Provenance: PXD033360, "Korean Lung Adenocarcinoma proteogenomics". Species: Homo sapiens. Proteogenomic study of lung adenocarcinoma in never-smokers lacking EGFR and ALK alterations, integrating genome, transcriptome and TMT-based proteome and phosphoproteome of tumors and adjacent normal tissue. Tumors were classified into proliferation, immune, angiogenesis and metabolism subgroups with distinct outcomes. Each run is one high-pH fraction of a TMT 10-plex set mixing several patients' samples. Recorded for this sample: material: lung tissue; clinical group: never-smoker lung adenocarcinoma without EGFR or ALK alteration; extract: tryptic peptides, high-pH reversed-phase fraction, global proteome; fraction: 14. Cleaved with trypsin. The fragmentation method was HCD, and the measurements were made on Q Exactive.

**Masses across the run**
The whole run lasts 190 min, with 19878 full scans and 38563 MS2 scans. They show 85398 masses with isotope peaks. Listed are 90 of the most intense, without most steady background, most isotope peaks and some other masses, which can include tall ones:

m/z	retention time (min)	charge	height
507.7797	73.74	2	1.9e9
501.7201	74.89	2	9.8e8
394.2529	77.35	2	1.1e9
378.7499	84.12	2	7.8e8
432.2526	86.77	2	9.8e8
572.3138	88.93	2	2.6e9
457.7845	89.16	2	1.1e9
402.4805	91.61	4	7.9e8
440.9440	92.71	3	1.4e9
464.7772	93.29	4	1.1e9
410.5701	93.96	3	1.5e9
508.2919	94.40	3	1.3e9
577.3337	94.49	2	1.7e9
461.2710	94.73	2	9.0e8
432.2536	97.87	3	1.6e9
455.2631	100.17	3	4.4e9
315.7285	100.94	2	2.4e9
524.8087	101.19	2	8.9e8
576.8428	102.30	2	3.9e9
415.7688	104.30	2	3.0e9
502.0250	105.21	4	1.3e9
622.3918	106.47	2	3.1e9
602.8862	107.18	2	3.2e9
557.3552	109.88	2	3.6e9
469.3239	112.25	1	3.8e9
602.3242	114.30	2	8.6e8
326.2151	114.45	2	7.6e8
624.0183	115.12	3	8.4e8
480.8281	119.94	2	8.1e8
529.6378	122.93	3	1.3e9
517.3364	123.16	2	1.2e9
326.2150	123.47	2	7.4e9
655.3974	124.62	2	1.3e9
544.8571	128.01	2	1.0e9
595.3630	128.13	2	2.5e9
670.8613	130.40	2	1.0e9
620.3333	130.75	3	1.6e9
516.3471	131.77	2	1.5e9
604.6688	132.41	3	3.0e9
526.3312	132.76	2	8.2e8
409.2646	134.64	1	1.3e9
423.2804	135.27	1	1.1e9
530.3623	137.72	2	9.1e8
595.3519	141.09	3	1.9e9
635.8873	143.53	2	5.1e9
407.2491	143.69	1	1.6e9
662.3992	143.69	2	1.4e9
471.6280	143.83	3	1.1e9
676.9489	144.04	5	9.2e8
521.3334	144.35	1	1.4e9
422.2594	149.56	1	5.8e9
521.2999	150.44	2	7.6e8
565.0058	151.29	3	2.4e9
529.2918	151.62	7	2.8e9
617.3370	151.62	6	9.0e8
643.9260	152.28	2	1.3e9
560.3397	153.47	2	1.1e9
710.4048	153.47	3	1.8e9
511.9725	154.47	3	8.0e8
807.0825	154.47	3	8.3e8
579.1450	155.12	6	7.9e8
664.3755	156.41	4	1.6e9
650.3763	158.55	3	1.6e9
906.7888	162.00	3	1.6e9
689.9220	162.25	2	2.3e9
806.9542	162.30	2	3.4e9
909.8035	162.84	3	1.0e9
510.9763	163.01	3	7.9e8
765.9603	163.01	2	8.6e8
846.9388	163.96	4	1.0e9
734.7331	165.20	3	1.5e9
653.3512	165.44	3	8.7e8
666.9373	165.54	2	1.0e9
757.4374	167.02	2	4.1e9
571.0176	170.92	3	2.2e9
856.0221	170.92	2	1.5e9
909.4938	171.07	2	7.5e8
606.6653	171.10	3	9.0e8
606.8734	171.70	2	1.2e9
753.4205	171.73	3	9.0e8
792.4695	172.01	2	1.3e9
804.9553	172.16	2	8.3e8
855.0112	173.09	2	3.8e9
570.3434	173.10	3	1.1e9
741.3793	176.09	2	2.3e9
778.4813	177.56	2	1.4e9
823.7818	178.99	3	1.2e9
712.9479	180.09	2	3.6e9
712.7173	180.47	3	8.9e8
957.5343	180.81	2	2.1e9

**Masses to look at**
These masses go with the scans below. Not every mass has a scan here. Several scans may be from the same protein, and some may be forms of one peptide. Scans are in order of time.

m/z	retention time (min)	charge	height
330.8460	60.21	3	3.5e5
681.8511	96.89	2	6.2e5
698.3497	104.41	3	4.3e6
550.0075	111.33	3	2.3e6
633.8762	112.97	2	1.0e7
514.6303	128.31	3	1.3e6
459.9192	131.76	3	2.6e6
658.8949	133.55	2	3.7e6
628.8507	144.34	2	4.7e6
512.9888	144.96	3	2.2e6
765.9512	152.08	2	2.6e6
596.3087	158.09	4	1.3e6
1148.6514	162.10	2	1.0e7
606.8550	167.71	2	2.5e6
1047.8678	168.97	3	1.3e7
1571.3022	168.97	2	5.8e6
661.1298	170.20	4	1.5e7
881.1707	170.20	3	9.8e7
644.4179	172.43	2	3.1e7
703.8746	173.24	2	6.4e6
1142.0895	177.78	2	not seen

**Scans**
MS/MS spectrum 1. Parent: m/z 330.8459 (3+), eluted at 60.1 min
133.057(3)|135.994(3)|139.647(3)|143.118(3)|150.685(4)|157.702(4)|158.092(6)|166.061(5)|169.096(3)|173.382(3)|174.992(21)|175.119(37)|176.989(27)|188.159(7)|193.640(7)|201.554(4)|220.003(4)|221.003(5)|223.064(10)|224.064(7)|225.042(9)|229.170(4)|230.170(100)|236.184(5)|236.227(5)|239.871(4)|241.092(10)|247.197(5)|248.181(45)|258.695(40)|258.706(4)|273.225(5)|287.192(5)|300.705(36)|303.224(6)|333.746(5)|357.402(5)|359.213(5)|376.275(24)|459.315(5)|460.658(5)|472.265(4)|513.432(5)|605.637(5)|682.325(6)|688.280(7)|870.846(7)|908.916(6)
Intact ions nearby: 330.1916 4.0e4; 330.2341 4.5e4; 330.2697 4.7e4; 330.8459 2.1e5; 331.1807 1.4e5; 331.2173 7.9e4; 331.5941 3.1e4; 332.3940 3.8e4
Match: not identified

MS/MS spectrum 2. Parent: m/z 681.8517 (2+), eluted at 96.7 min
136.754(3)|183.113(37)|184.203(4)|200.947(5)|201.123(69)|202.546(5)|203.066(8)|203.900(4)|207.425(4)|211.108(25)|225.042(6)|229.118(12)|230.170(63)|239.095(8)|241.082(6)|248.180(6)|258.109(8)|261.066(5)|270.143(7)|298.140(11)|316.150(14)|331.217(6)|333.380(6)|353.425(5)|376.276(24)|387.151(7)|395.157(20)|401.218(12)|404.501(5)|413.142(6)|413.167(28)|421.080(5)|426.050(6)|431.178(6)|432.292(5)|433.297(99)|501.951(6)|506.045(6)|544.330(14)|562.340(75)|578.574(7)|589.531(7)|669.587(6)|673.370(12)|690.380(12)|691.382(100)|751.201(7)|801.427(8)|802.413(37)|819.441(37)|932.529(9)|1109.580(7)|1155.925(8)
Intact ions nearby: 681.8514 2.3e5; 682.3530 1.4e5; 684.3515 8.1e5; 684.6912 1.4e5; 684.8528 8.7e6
Match: EVSDLQEEGK[TMT6plex]
Certainty: 0.99
Alternatives: none found
From: Beta-parvin (PARVB, Q9HBI1)
Annotated peaks: 376.276 [y(1)+]; 433.297 [y(2)+]; 562.340 [y(3)+]; 691.382 [y(4)+]; 819.441 [y(5)+]; 932.529 [y(6)+]; 229.118 [b(2)+]; 316.150 [b(3)+]; 431.178 [b(4)+]; 544.330 [y(3)-H2O+]; 673.370 [y(4)-H2O+]; 801.427 [y(5)-H2O+]; 802.413 [y(5)-NH3+]; 401.218 [y(5)-H2O++]; 211.108 [b(2)-H2O+]; 298.140 [b(3)-H2O+]; 413.167 [b(4)-H2O+]; 201.123 [a(2)+]; 203.066 [int. SD]; 258.109 [int. QE]; 387.151 [int. QEE]; 230.170 [whole tag]

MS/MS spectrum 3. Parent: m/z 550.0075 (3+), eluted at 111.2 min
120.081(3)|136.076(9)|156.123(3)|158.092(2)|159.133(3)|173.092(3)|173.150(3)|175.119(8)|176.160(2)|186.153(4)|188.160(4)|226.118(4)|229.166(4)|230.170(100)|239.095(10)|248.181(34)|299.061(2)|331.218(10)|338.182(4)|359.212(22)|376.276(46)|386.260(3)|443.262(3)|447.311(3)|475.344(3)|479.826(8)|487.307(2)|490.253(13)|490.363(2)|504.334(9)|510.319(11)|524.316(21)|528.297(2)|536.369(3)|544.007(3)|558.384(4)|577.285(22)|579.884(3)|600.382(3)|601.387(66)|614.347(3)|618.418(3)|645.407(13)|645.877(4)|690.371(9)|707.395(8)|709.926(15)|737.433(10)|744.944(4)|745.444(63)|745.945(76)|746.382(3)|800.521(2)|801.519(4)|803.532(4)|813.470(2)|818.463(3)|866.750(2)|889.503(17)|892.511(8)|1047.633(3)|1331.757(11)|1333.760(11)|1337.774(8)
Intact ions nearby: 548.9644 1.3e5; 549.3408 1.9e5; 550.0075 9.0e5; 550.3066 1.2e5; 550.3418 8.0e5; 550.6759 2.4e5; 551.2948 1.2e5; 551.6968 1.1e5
Match: [TMT6plex]-EMSIK[TMT6plex]PQK[TMT6plex]
Certainty: 0.99
Alternatives: none found
From: Neuroblast differentiation-associated protein AHNAK (AHNAK, Q09666)
Annotated peaks: 376.276 [y(1)+]; 504.334 [y(2)+]; 601.387 [y(3)+]; 479.826 [y(4)++]; 536.369 [y(5)++]; 579.884 [y(6)++]; 645.407 [y(7)++]; 359.212 [b(1)+]; 490.253 [b(2)+]; 577.285 [b(3)+]; 690.371 [b(4)+]; 1047.633 [b(5)+]; 524.316 [b(5)++]; 487.307 [y(2)-NH3+]; 331.218 [a(1)+]; 544.007 [parent-H2O+++]; 558.384 [int. SIK[TMT6plex]]; 230.170 [whole tag]

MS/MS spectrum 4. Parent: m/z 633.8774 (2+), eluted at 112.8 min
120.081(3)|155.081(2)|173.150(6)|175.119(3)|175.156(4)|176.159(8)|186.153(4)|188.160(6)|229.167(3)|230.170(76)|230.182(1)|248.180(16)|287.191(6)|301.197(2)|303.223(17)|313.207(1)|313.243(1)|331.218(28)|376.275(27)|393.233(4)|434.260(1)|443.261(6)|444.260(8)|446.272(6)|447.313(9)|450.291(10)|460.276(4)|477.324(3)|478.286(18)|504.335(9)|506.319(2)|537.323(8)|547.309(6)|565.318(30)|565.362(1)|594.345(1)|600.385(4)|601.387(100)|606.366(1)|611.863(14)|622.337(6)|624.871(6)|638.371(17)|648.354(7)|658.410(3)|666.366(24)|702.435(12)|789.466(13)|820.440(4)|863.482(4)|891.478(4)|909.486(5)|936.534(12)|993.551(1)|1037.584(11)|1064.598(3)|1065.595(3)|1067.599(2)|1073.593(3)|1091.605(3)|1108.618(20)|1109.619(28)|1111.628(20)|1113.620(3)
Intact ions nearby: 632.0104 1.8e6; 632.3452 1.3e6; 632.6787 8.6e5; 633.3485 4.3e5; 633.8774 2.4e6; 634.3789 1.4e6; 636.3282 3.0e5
Match: [TMT6plex]-TFSTPGAK[TMT6plex]
Certainty: 0.99
Alternatives: none found
From: Neuroblast differentiation-associated protein AHNAK (AHNAK, Q09666)
Annotated peaks: 376.275 [y(1)+]; 447.313 [y(2)+]; 504.335 [y(3)+]; 601.387 [y(4)+]; 301.197 [y(4)++]; 702.435 [y(5)+]; 789.466 [y(6)+]; 936.534 [y(7)+]; 331.218 [b(1)+]; 478.286 [b(2)+]; 565.318 [b(3)+]; 666.366 [b(4)+]; 820.440 [b(6)+]; 891.478 [b(7)+]; 460.276 [b(2)-H2O+]; 547.309 [b(3)-H2O+]; 648.354 [b(4)-H2O+]; 303.223 [a(1)+]; 450.291 [a(2)+]; 537.323 [a(3)+]; 638.371 [a(4)+]; 863.482 [a(7)+]; 624.871 [parent-H2O++]; 155.081 [int. PG]; 120.081 [immonium F]; 230.170 [whole tag]

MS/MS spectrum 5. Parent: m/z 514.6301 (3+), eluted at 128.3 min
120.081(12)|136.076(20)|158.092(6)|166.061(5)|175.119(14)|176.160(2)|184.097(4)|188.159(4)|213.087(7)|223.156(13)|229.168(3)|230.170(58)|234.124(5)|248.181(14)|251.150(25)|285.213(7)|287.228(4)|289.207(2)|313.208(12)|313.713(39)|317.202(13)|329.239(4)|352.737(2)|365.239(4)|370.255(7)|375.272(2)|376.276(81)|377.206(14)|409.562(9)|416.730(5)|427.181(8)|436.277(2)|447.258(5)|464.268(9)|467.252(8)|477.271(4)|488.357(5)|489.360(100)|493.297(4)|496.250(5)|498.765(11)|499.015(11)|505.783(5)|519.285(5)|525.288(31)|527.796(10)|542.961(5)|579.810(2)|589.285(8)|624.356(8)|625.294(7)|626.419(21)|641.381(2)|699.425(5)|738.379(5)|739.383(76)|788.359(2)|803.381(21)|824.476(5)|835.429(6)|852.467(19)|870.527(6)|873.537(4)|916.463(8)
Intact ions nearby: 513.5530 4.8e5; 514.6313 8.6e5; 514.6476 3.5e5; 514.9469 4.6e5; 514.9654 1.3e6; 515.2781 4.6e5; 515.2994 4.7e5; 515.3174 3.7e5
Match: [TMT6plex]-M[Oxidation]PDVDLHLK[TMT6plex]
Certainty: 0.99
Alternatives: none found
From: Neuroblast differentiation-associated protein AHNAK (AHNAK, Q09666)
Annotated peaks: 376.276 [y(1)+]; 489.360 [y(2)+]; 626.419 [y(3)+]; 313.713 [y(3)++]; 370.255 [y(4)++]; 377.206 [b(1)+]; 589.285 [b(3)+]; 803.381 [b(5)+]; 916.463 [b(6)+]; 525.288 [b(3)-CH4SO+]; 624.356 [b(4)-CH4SO+]; 739.383 [b(5)-CH4SO+]; 852.467 [b(6)-CH4SO+]; 493.297 [parent-CH4SO+++]; 427.181 [int. PDVD]; 230.170 [whole tag]

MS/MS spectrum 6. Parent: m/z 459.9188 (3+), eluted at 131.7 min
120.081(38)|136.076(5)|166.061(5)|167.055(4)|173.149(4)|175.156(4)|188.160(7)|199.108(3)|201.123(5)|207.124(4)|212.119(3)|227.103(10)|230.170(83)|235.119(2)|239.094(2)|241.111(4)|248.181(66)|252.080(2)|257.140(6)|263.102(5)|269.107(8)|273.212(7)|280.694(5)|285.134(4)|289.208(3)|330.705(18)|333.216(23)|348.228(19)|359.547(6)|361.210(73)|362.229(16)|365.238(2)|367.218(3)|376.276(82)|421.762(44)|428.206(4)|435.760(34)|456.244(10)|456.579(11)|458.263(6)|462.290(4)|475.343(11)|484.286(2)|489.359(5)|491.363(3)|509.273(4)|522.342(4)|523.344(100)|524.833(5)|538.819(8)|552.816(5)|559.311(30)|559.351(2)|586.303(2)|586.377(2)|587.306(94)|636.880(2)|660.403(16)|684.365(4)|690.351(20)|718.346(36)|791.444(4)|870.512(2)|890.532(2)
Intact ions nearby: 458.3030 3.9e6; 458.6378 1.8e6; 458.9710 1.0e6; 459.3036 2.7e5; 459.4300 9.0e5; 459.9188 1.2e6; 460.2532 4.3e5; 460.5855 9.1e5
Match: [TMT6plex]-MPEMHFK[TMT6plex]
Certainty: 0.99
Alternatives: none found
From: Neuroblast differentiation-associated protein AHNAK (AHNAK, Q09666)
Annotated peaks: 376.276 [y(1)+]; 523.344 [y(2)+]; 660.403 [y(3)+]; 330.705 [y(3)++]; 791.444 [y(4)+]; 509.273 [y(6)++]; 361.210 [b(1)+]; 458.263 [b(2)+]; 587.306 [b(3)+]; 718.346 [b(4)+]; 428.206 [b(5)++]; 333.216 [a(1)+]; 559.311 [a(3)+]; 690.351 [a(4)+]; 199.108 [int. PE-CO]; 227.103 [int. PE]; 241.111 [int. MH-CO]; 257.140 [int. HF-CO]; 269.107 [int. MH]; 285.134 [int. HF]; 120.081 [immonium F]; 230.170 [whole tag]

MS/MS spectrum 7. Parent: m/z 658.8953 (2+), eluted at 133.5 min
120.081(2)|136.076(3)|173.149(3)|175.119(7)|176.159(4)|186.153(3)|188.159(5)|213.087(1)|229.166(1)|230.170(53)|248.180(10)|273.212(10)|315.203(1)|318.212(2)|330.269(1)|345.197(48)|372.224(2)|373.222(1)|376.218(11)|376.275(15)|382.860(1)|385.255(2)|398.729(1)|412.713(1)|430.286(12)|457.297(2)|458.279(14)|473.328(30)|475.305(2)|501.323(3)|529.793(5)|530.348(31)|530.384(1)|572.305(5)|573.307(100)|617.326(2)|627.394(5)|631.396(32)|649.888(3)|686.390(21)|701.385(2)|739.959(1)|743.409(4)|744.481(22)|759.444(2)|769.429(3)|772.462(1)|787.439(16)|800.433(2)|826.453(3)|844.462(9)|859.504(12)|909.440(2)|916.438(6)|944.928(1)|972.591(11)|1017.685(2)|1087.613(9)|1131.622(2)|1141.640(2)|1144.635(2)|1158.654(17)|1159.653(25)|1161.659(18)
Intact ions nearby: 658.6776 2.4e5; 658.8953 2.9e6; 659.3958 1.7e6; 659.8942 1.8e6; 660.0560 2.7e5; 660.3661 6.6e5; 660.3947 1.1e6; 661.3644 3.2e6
Match: [TMT6plex]-DIDITGPK[TMT6plex]
Certainty: 0.99
Alternatives: none found
From: Neuroblast differentiation-associated protein AHNAK (AHNAK, Q09666)
Annotated peaks: 376.275 [y(1)+]; 473.328 [y(2)+]; 530.348 [y(3)+]; 631.396 [y(4)+]; 744.481 [y(5)+]; 859.504 [y(6)+]; 972.591 [y(7)+]; 345.197 [b(1)+]; 458.279 [b(2)+]; 573.307 [b(3)+]; 686.390 [b(4)+]; 787.439 [b(5)+]; 844.462 [b(6)+]; 769.429 [b(5)-H2O+]; 826.453 [b(6)-H2O+]; 430.286 [a(2)+]; 759.444 [a(5)+]; 649.888 [parent-H2O++]; 230.170 [whole tag]

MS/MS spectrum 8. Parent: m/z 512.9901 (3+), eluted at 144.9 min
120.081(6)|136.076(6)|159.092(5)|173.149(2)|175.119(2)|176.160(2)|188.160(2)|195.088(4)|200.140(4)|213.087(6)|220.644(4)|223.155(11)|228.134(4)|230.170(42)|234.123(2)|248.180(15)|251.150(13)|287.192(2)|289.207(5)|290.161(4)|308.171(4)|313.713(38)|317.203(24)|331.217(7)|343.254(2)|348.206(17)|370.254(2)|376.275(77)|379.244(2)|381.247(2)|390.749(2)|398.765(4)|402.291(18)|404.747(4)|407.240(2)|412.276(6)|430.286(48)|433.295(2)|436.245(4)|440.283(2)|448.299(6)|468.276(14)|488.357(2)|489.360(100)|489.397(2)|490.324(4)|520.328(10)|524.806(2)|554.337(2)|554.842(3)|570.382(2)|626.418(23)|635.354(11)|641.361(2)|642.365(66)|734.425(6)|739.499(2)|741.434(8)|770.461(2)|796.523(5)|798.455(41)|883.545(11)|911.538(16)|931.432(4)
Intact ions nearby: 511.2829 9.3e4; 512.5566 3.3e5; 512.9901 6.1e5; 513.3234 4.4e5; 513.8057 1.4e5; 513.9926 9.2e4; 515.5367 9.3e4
Match: [TMT6plex]-SIPDVGLHLK[TMT6plex]
Certainty: 0.99
Alternatives: none found
From: Neuroblast differentiation-associated protein AHNAK (AHNAK, Q09666)
Annotated peaks: 376.275 [y(1)+]; 489.360 [y(2)+]; 626.418 [y(3)+]; 313.713 [y(3)++]; 739.499 [y(4)+]; 370.254 [y(4)++]; 796.523 [y(5)+]; 398.765 [y(5)++]; 448.299 [y(6)++]; 554.337 [y(8)++]; 317.203 [b(1)+]; 430.286 [b(2)+]; 642.365 [b(4)+]; 741.434 [b(5)+]; 798.455 [b(6)+]; 911.538 [b(7)+]; 524.806 [b(8)++]; 412.276 [b(2)-H2O+]; 289.207 [a(1)+]; 402.291 [a(2)+]; 770.461 [a(6)+]; 883.545 [a(7)+]; 213.087 [int. PD]; 223.155 [int. LH-CO]; 251.150 [int. LH]; 308.171 [int. GLH]; 407.240 [int. VGLH]; 230.170 [whole tag]

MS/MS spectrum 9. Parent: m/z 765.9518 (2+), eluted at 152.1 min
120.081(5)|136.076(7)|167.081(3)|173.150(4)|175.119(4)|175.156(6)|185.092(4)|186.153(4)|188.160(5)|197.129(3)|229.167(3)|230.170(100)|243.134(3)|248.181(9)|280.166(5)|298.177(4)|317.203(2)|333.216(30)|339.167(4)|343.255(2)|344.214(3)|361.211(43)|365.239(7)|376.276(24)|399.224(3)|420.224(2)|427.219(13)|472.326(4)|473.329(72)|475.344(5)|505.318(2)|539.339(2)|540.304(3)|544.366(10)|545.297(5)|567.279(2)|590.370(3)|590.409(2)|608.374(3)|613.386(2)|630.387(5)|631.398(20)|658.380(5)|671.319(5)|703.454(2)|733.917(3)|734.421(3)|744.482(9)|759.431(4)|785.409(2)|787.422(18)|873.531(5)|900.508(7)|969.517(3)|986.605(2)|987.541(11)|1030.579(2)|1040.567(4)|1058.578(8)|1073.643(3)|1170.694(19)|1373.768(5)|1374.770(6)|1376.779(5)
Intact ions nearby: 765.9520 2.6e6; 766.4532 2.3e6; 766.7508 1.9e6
Match: [TMT6plex]-MPSLEISAPK[TMT6plex]
Certainty: 0.99
Alternatives: none found
From: Neuroblast differentiation-associated protein AHNAK (AHNAK, Q09666)
Annotated peaks: 376.276 [y(1)+]; 473.329 [y(2)+]; 544.366 [y(3)+]; 631.398 [y(4)+]; 744.482 [y(5)+]; 873.531 [y(6)+]; 986.605 [y(7)+]; 1073.643 [y(8)+]; 1170.694 [y(9)+]; 361.211 [b(1)+]; 545.297 [b(3)+]; 658.380 [b(4)+]; 787.422 [b(5)+]; 900.508 [b(6)+]; 987.541 [b(7)+]; 1058.578 [b(8)+]; 613.386 [y(4)-H2O+]; 1040.567 [b(8)-H2O+]; 333.216 [a(1)+]; 630.387 [a(4)+]; 759.431 [a(5)+]; 1030.579 [a(8)+]; 167.081 [int. PS-H2O]; 185.092 [int. PS]; 243.134 [int. LE]; 280.166 [int. PSL-H2O]; 298.177 [int. PSL]; 427.219 [int. PSLE]; 540.304 [int. PSLEI]; 230.170 [whole tag]

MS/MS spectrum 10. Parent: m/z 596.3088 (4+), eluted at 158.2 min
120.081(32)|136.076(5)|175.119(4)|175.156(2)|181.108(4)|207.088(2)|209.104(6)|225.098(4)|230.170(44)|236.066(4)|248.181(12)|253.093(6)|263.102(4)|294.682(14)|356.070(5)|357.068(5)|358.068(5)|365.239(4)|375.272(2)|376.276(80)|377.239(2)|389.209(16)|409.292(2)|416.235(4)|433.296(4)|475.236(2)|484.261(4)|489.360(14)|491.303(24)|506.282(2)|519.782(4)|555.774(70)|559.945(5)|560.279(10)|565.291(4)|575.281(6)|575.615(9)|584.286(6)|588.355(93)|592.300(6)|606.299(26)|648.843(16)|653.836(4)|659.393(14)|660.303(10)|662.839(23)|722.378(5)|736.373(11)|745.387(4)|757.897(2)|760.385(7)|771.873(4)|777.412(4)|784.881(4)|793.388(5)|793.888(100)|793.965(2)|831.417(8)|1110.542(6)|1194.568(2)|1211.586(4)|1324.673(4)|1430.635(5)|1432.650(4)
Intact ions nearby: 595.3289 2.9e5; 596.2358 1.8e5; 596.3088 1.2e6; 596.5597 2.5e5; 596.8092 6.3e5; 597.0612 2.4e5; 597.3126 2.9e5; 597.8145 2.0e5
Match: [TMT6plex]-FERDAFDTLFDHAPDK[TMT6plex]
Certainty: 0.99
Alternatives: none found
From: Beta-parvin (PARVB, Q9HBI1)
Annotated peaks: 376.276 [y(1)+]; 491.303 [y(2)+]; 588.355 [y(3)+]; 294.682 [y(3)++]; 659.393 [y(4)+]; 377.239 [b(1)+]; 506.282 [b(2)+]; 777.412 [b(4)+]; 389.209 [b(4)++]; 1110.542 [b(7)+]; 555.774 [b(7)++]; 1211.586 [b(8)+]; 606.299 [b(8)++]; 1324.673 [b(9)+]; 662.839 [b(9)++]; 736.373 [b(10)++]; 793.888 [b(11)++]; 575.281 [b(12)+++]; 760.385 [b(4)-NH3+]; 831.417 [b(5)-NH3+]; 1194.568 [b(8)-NH3+]; 653.836 [b(9)-H2O++]; 784.881 [b(11)-H2O++]; 181.108 [int. HA-CO]; 209.104 [int. HA]; 225.098 [int. DH-CO]; 253.093 [int. DH]; 263.102 [int. FD]; 120.081 [immonium F]; 230.170 [whole tag]; 575.615 [b(12)+++ isotope]

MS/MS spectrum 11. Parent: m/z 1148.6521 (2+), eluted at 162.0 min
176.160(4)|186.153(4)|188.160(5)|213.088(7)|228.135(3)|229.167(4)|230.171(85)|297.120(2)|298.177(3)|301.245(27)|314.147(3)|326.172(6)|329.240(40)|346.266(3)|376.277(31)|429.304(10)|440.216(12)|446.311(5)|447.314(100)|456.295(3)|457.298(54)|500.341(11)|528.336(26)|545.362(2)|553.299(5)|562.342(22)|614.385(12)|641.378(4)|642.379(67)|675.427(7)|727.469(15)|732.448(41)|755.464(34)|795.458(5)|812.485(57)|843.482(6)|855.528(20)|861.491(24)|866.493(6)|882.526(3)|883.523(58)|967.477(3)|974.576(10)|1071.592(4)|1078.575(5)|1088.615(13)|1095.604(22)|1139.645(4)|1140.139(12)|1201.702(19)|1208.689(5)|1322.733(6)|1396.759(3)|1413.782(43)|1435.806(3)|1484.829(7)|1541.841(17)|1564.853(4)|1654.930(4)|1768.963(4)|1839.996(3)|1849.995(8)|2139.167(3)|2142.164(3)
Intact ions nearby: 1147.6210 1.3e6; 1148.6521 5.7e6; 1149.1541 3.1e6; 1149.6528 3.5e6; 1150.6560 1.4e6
Match: [TMT6plex]-VQANLGAPDINIEGLDAK[TMT6plex]
Certainty: 0.99
Alternatives: none found
From: Neuroblast differentiation-associated protein AHNAK (AHNAK, Q09666)
Annotated peaks: 376.277 [y(1)+]; 447.314 [y(2)+]; 562.342 [y(3)+]; 675.427 [y(4)+]; 732.448 [y(5)+]; 861.491 [y(6)+]; 974.576 [y(7)+]; 1088.615 [y(8)+]; 1201.702 [y(9)+]; 1413.782 [y(11)+]; 1484.829 [y(12)+]; 1541.841 [y(13)+]; 1654.930 [y(14)+]; 1768.963 [y(15)+]; 1839.996 [y(16)+]; 329.240 [b(1)+]; 457.298 [b(2)+]; 528.336 [b(3)+]; 642.379 [b(4)+]; 755.464 [b(5)+]; 812.485 [b(6)+]; 883.523 [b(7)+]; 1095.604 [b(9)+]; 1208.689 [b(10)+]; 1322.733 [b(11)+]; 1435.806 [b(12)+]; 1564.853 [b(13)+]; 1849.995 [b(16)+]; 843.482 [y(6)-H2O+]; 1071.592 [y(8)-NH3+]; 1396.759 [y(11)-NH3+]; 795.458 [b(6)-NH3+]; 866.493 [b(7)-NH3+]; 1078.575 [b(9)-NH3+]; 301.245 [a(1)+]; 429.304 [a(2)+]; 500.341 [a(3)+]; 614.385 [a(4)+]; 727.469 [a(5)+]; 855.528 [a(7)+]; 1139.645 [parent-H2O++]; 1140.139 [parent-NH3++]; 213.088 [int. PD]; 228.135 [int. NL]; 314.147 [int. QAN]; 326.172 [int. PDI]; 440.216 [int. PDIN]; 553.299 [int. PDINI]; 230.171 [whole tag]

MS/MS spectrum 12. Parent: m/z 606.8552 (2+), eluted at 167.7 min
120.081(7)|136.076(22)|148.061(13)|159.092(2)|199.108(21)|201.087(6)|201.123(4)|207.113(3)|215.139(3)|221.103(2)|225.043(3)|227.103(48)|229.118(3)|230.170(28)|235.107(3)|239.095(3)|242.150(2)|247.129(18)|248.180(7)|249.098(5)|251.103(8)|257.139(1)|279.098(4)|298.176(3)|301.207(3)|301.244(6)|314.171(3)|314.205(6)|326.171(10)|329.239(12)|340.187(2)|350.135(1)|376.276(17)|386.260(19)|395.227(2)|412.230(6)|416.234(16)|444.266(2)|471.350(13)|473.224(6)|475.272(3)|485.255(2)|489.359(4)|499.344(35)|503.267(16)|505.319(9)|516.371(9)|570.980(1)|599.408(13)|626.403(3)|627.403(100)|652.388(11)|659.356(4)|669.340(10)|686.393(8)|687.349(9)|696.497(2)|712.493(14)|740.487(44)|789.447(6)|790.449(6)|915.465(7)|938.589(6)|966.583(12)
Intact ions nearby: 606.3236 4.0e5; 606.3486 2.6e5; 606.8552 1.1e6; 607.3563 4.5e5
Match: [TMT6plex]-VGIQLPEVE
Certainty: 0.99
Alternatives: none found
From: Neuroblast differentiation-associated protein AHNAK (AHNAK, Q09666)
Annotated peaks: 148.061 [y(1)+]; 247.129 [y(2)+]; 473.224 [y(4)+]; 329.239 [b(1)+]; 386.260 [b(2)+]; 499.344 [b(3)+]; 627.403 [b(4)+]; 740.487 [b(5)+]; 966.583 [b(7)+]; 229.118 [y(2)-H2O+]; 301.244 [a(1)+]; 471.350 [a(3)+]; 599.408 [a(4)+]; 712.493 [a(5)+]; 938.589 [a(7)+]; 199.108 [int. PE-CO]; 227.103 [int. PE]; 242.150 [int. IQ]; 326.171 [int. PEV]; 340.187 [int. LPE]; 230.170 [whole tag]

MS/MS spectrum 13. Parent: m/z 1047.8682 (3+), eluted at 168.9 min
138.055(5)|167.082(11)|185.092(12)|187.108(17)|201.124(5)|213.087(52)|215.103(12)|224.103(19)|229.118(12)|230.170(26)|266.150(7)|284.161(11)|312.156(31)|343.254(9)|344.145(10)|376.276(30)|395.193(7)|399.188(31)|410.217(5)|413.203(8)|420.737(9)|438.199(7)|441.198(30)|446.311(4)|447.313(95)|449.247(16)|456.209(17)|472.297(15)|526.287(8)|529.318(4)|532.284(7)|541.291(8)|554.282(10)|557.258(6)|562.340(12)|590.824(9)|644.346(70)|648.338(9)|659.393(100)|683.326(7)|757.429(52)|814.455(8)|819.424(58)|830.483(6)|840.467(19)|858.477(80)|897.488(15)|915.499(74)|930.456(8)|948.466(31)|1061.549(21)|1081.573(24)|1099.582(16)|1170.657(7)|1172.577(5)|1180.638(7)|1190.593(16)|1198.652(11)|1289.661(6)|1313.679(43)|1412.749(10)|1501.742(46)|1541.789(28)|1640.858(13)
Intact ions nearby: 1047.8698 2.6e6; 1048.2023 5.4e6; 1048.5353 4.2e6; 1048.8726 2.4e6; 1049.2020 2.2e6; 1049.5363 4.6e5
Match: [TMT6plex]-LEGDLTGPSVDVEVPDVELEC[Carbamidomethyl]PDAK[TMT6plex]
Certainty: 0.99
Alternatives: none found
From: Neuroblast differentiation-associated protein AHNAK (AHNAK, Q09666)
Annotated peaks: 376.276 [y(1)+]; 447.313 [y(2)+]; 562.340 [y(3)+]; 659.393 [y(4)+]; 819.424 [y(5)+]; 410.217 [y(5)++]; 948.466 [y(6)+]; 1061.549 [y(7)+]; 1190.593 [y(8)+]; 1289.661 [y(9)+]; 1501.742 [y(11)+]; 343.254 [b(1)+]; 472.297 [b(2)+]; 529.318 [b(3)+]; 644.346 [b(4)+]; 757.429 [b(5)+]; 858.477 [b(6)+]; 915.499 [b(7)+]; 1099.582 [b(9)+]; 1198.652 [b(10)+]; 1313.679 [b(11)+]; 1412.749 [b(12)+]; 1541.789 [b(13)+]; 1640.858 [b(14)+]; 930.456 [y(6)-H2O+]; 1172.577 [y(8)-H2O+]; 840.467 [b(6)-H2O+]; 897.488 [b(7)-H2O+]; 1081.573 [b(9)-H2O+]; 1180.638 [b(10)-H2O+]; 830.483 [a(6)+]; 1170.657 [a(10)+]; 167.082 [int. PS-H2O]; 185.092 [int. PS]; 187.108 [int. SV]; 201.124 [int. DL-CO]; 213.087 [int. PD]; 215.103 [int. VD]; 229.118 [int. DL]; 266.150 [int. PSV-H2O]; 284.161 [int. PSV]; 312.156 [int. VPD]; 344.145 [int. DVE]; 399.188 [int. PSVD]; 441.198 [int. EVPD]; 554.282 [int. PDVEL]; 683.326 [int. PDVELE]; 230.170 [whole tag]

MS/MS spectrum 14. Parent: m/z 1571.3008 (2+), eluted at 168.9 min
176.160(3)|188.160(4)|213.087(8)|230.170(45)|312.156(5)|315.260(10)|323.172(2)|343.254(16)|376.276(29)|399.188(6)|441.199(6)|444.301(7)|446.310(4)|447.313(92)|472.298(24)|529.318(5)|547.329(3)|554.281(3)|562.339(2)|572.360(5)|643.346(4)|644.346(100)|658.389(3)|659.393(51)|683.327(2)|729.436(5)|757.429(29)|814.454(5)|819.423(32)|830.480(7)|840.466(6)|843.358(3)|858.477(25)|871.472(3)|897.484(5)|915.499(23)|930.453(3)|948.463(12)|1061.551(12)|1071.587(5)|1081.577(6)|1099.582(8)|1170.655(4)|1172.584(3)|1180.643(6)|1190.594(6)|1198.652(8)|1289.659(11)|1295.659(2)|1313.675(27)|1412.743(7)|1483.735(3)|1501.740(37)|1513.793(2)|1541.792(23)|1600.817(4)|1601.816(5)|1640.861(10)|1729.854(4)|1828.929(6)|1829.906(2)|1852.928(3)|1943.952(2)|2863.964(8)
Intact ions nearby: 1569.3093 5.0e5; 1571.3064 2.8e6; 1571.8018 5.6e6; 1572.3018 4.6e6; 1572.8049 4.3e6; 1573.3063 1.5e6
Same neutral mass as scan 13, in a different charge state and at about the same time. Recurring here: that scan's y(3)+, y(4)+, y(5)+, y(6)+, y(7)+, y(8)+, y(9)+ and y(11)+.
Match: [TMT6plex]-LEGDLTGPSVDVEVPDVELEC[Carbamidomethyl]PDAK[TMT6plex]
Certainty: 0.99
Alternatives: none found
From: Neuroblast differentiation-associated protein AHNAK (AHNAK, Q09666)
Annotated peaks: 376.276 [y(1)+]; 447.313 [y(2)+]; 562.339 [y(3)+]; 659.393 [y(4)+]; 819.423 [y(5)+]; 948.463 [y(6)+]; 1061.551 [y(7)+]; 1190.594 [y(8)+]; 1289.659 [y(9)+]; 1501.740 [y(11)+]; 1600.817 [y(12)+]; 1729.854 [y(13)+]; 1828.929 [y(14)+]; 1943.952 [y(15)+]; 343.254 [b(1)+]; 472.298 [b(2)+]; 529.318 [b(3)+]; 644.346 [b(4)+]; 757.429 [b(5)+]; 858.477 [b(6)+]; 915.499 [b(7)+]; 1099.582 [b(9)+]; 1198.652 [b(10)+]; 1313.675 [b(11)+]; 1412.743 [b(12)+]; 1541.792 [b(13)+]; 1640.861 [b(14)+]; 1852.928 [b(16)+]; 930.453 [y(6)-H2O+]; 1172.584 [y(8)-H2O+]; 1483.735 [y(11)-H2O+]; 840.466 [b(6)-H2O+]; 897.484 [b(7)-H2O+]; 1081.577 [b(9)-H2O+]; 1180.643 [b(10)-H2O+]; 1295.659 [b(11)-H2O+]; 315.260 [a(1)+]; 444.301 [a(2)+]; 729.436 [a(5)+]; 830.480 [a(6)+]; 1071.587 [a(9)+]; 1170.655 [a(10)+]; 1513.793 [a(13)+]; 213.087 [int. PD]; 312.156 [int. VPD]; 399.188 [int. PSVD]; 441.199 [int. EVPD]; 554.281 [int. PDVEL]; 683.327 [int. PDVELE]; 230.170 [whole tag]; 1601.816 [y(12)+ isotope]

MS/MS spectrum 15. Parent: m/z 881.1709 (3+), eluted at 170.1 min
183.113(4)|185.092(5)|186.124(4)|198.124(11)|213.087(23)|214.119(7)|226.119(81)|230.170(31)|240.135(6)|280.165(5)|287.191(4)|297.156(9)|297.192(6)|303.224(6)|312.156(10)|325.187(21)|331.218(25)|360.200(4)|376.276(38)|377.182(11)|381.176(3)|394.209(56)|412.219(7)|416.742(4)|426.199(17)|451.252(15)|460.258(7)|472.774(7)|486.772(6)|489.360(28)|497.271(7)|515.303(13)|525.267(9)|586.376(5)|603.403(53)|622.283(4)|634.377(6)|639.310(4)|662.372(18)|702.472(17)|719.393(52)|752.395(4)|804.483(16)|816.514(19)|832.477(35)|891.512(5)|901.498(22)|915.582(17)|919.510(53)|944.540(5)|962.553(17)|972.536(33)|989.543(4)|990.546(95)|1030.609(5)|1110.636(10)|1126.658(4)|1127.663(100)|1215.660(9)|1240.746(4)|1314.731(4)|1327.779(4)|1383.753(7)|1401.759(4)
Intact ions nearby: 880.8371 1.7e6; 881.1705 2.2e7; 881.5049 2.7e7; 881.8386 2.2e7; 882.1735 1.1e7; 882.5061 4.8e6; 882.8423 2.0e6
Match: [TMT6plex]-TPSFGISAPQVSIPDVNVNLK[TMT6plex]
Certainty: 0.99
Alternatives: none found
From: Neuroblast differentiation-associated protein AHNAK (AHNAK, Q09666)
Annotated peaks: 376.276 [y(1)+]; 489.360 [y(2)+]; 603.403 [y(3)+]; 702.472 [y(4)+]; 816.514 [y(5)+]; 915.582 [y(6)+]; 1030.609 [y(7)+]; 1127.663 [y(8)+]; 1240.746 [y(9)+]; 1327.779 [y(10)+]; 331.218 [b(1)+]; 515.303 [b(3)+]; 662.372 [b(4)+]; 719.393 [b(5)+]; 832.477 [b(6)+]; 919.510 [b(7)+]; 990.546 [b(8)+]; 1215.660 [b(10)+]; 1314.731 [b(11)+]; 1401.759 [b(12)+]; 586.376 [y(3)-NH3+]; 1110.636 [y(8)-NH3+]; 901.498 [b(7)-H2O+]; 972.536 [b(8)-H2O+]; 1383.753 [b(12)-H2O+]; 303.224 [a(1)+]; 634.377 [a(4)+]; 804.483 [a(6)+]; 891.512 [a(7)+]; 962.553 [a(8)+]; 185.092 [int. PS]; 186.124 [int. VN-CO]; 198.124 [int. PQ-CO]; 213.087 [int. PD]; 214.119 [int. VN]; 226.119 [int. PQ]; 297.156 [int. APQ]; 312.156 [int. PDV]; 325.187 [int. PQV]; 412.219 [int. PQVS]; 426.199 [int. PDVN]; 525.267 [int. PDVNV]; 639.310 [int. PDVNVN]; 230.170 [whole tag]

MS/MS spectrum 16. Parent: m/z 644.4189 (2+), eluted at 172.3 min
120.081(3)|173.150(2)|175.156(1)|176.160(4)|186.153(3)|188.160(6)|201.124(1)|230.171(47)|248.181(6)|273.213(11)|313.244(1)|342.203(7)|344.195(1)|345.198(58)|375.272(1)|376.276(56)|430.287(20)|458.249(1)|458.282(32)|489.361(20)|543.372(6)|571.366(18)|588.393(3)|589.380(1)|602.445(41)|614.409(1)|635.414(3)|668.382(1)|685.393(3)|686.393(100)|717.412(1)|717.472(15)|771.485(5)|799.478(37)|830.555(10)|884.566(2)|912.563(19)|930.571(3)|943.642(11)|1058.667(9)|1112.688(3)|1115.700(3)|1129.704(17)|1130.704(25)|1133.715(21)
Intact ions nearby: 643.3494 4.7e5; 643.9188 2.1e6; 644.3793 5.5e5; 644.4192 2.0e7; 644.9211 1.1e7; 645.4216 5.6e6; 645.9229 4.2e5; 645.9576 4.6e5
Match: [TMT6plex]-DIIDIIK[TMT6plex]
Certainty: 0.75
Alternatives: [TMT6plex]-DLLDLIK[TMT6plex] (confidence 0.25)
The I/L forms fit the peaks equally well.
From: Unconventional myosin-Ie (MYO1E, Q12965) (or a close relative)
Annotated peaks (first sequence): 376.276 [y(1)+]; 489.361 [y(2)+]; 602.445 [y(3)+]; 717.472 [y(4)+]; 830.555 [y(5)+]; 943.642 [y(6)+]; 345.198 [b(1)+]; 458.282 [b(2)+]; 571.366 [b(3)+]; 686.393 [b(4)+]; 799.478 [b(5)+]; 912.563 [b(6)+]; 668.382 [b(4)-H2O+]; 430.287 [a(2)+]; 543.372 [a(3)+]; 771.485 [a(5)+]; 884.566 [a(6)+]; 635.414 [parent-H2O++]; 342.203 [int. IID]; 230.171 [whole tag]

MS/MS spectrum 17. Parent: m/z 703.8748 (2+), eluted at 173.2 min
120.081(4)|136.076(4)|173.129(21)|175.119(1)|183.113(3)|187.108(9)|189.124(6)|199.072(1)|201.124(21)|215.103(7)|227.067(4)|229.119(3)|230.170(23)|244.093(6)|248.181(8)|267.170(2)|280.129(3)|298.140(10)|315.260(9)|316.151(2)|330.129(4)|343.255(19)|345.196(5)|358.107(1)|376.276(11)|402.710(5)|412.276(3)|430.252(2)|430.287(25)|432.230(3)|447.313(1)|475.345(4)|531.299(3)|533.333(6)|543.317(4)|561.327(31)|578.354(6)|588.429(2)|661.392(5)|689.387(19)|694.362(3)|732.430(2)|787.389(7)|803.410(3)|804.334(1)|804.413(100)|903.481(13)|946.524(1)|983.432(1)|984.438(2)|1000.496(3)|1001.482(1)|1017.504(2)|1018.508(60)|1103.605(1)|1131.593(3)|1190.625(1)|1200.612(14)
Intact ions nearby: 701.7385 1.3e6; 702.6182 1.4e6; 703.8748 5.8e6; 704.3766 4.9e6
Match: [TMT6plex]-ISMQDVDLSLG
Certainty: 0.99
Alternatives: none found
From: Neuroblast differentiation-associated protein AHNAK (AHNAK, Q09666)
Annotated peaks: 189.124 [y(2)+]; 343.255 [b(1)+]; 430.287 [b(2)+]; 561.327 [b(3)+]; 689.387 [b(4)+]; 804.413 [b(5)+]; 903.481 [b(6)+]; 1018.508 [b(7)+]; 1131.593 [b(8)+]; 412.276 [b(2)-H2O+]; 543.317 [b(3)-H2O+]; 787.389 [b(5)-NH3+]; 1000.496 [b(7)-H2O+]; 1001.482 [b(7)-NH3+]; 1200.612 [b(9)-H2O+]; 315.260 [a(1)+]; 533.333 [a(3)+]; 661.392 [a(4)+]; 1103.605 [a(8)+]; 173.129 [int. LS-CO]; 183.113 [int. LS-H2O]; 187.108 [int. DV-CO]; 201.124 [int. LS]; 215.103 [int. DV]; 229.119 [int. DL]; 244.093 [int. QD]; 298.140 [int. DLS-H2O]; 316.151 [int. DLS]; 330.129 [int. DVD]; 230.170 [whole tag]

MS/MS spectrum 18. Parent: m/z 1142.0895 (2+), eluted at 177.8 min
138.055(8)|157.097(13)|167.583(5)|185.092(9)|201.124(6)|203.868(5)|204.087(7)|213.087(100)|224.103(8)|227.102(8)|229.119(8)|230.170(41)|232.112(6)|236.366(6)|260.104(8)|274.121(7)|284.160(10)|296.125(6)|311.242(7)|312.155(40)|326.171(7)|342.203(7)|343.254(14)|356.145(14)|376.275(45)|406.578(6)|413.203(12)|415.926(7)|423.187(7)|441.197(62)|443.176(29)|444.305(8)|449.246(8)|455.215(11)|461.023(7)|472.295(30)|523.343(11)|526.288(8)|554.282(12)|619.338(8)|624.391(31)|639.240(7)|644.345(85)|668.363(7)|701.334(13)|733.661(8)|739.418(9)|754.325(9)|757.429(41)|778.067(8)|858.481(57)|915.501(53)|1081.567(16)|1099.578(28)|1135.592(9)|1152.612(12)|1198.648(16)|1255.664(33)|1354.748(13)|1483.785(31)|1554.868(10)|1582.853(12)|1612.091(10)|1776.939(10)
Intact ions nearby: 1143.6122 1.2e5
Match: [TMT6plex]-LEGDLTGPSVGVEVPDVELE
Certainty: 0.99
Alternatives: none found
From: Neuroblast differentiation-associated protein AHNAK (AHNAK, Q09666)
Annotated peaks: 701.334 [y(6)+]; 343.254 [b(1)+]; 472.295 [b(2)+]; 644.345 [b(4)+]; 757.429 [b(5)+]; 858.481 [b(6)+]; 915.501 [b(7)+]; 1099.578 [b(9)+]; 1198.648 [b(10)+]; 1255.664 [b(11)+]; 1354.748 [b(12)+]; 1483.785 [b(13)+]; 1582.853 [b(14)+]; 739.418 [b(5)-H2O+]; 1081.567 [b(9)-H2O+]; 1776.939 [b(16)-H2O+]; 444.305 [a(2)+]; 157.097 [int. VG]; 185.092 [int. PS]; 201.124 [int. DL-CO]; 213.087 [int. PD]; 229.119 [int. DL]; 284.160 [int. PSV]; 312.155 [int. VPD]; 326.171 [int. EVP]; 342.203 [int. VEL]; 441.197 [int. EVPD]; 554.282 [int. PDVEL]; 230.170 [whole tag]

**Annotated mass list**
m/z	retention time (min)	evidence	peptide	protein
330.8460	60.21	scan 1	unassigned	-
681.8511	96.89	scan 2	EVSDLQEEGK[TMT6plex]	PARVB
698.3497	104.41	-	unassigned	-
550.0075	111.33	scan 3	[TMT6plex]-EMSIK[TMT6plex]PQK[TMT6plex]	AHNAK
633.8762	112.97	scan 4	[TMT6plex]-TFSTPGAK[TMT6plex]	AHNAK
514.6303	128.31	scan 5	[TMT6plex]-M[Oxidation]PDVDLHLK[TMT6plex]	AHNAK
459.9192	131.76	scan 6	[TMT6plex]-MPEMHFK[TMT6plex]	AHNAK
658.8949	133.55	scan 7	[TMT6plex]-DIDITGPK[TMT6plex]	AHNAK
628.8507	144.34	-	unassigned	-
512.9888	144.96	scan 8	[TMT6plex]-SIPDVGLHLK[TMT6plex]	AHNAK
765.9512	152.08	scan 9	[TMT6plex]-MPSLEISAPK[TMT6plex]	AHNAK
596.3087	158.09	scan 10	[TMT6plex]-FERDAFDTLFDHAPDK[TMT6plex]	PARVB
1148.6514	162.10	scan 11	[TMT6plex]-VQANLGAPDINIEGLDAK[TMT6plex]	AHNAK
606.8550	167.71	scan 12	[TMT6plex]-VGIQLPEVE	AHNAK
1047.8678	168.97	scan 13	[TMT6plex]-LEGDLTGPSVDVEVPDVELEC[Carbamidomethyl]PDAK[TMT6plex]	AHNAK
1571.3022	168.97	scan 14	[TMT6plex]-LEGDLTGPSVDVEVPDVELEC[Carbamidomethyl]PDAK[TMT6plex]	AHNAK
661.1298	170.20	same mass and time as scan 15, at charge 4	[TMT6plex]-TPSFGISAPQVSIPDVNVNLK[TMT6plex]	AHNAK
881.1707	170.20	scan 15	[TMT6plex]-TPSFGISAPQVSIPDVNVNLK[TMT6plex]	AHNAK
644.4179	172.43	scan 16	[TMT6plex]-DIIDIIK[TMT6plex] (I or L uncertain)	MYO1E (or a close relative)
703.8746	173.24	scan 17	[TMT6plex]-ISMQDVDLSLG	AHNAK
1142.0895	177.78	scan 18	[TMT6plex]-LEGDLTGPSVGVEVPDVELE	AHNAK

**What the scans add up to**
- Scans 2 and 10: 2 peptides of Beta-parvin (PARVB, Q9HBI1). These scans cover residues 37-46 and 237-252 of its 364 residues.
- Scans 3, 4, 5, 6, 7, 8, 9, 11, 12, 13, 14, 15, 17 and 18: 13 peptides of Neuroblast differentiation-associated protein AHNAK (AHNAK, Q09666). These scans cover residues 500-510, 635-642, 820-828, 1185-1191, 1443-1450, 1452-1461, 1880-1899, 2142-2166, 3377-3384, 4906-4915, 5164-5181, 5184-5204 and 5874-5882 of its 5890 residues.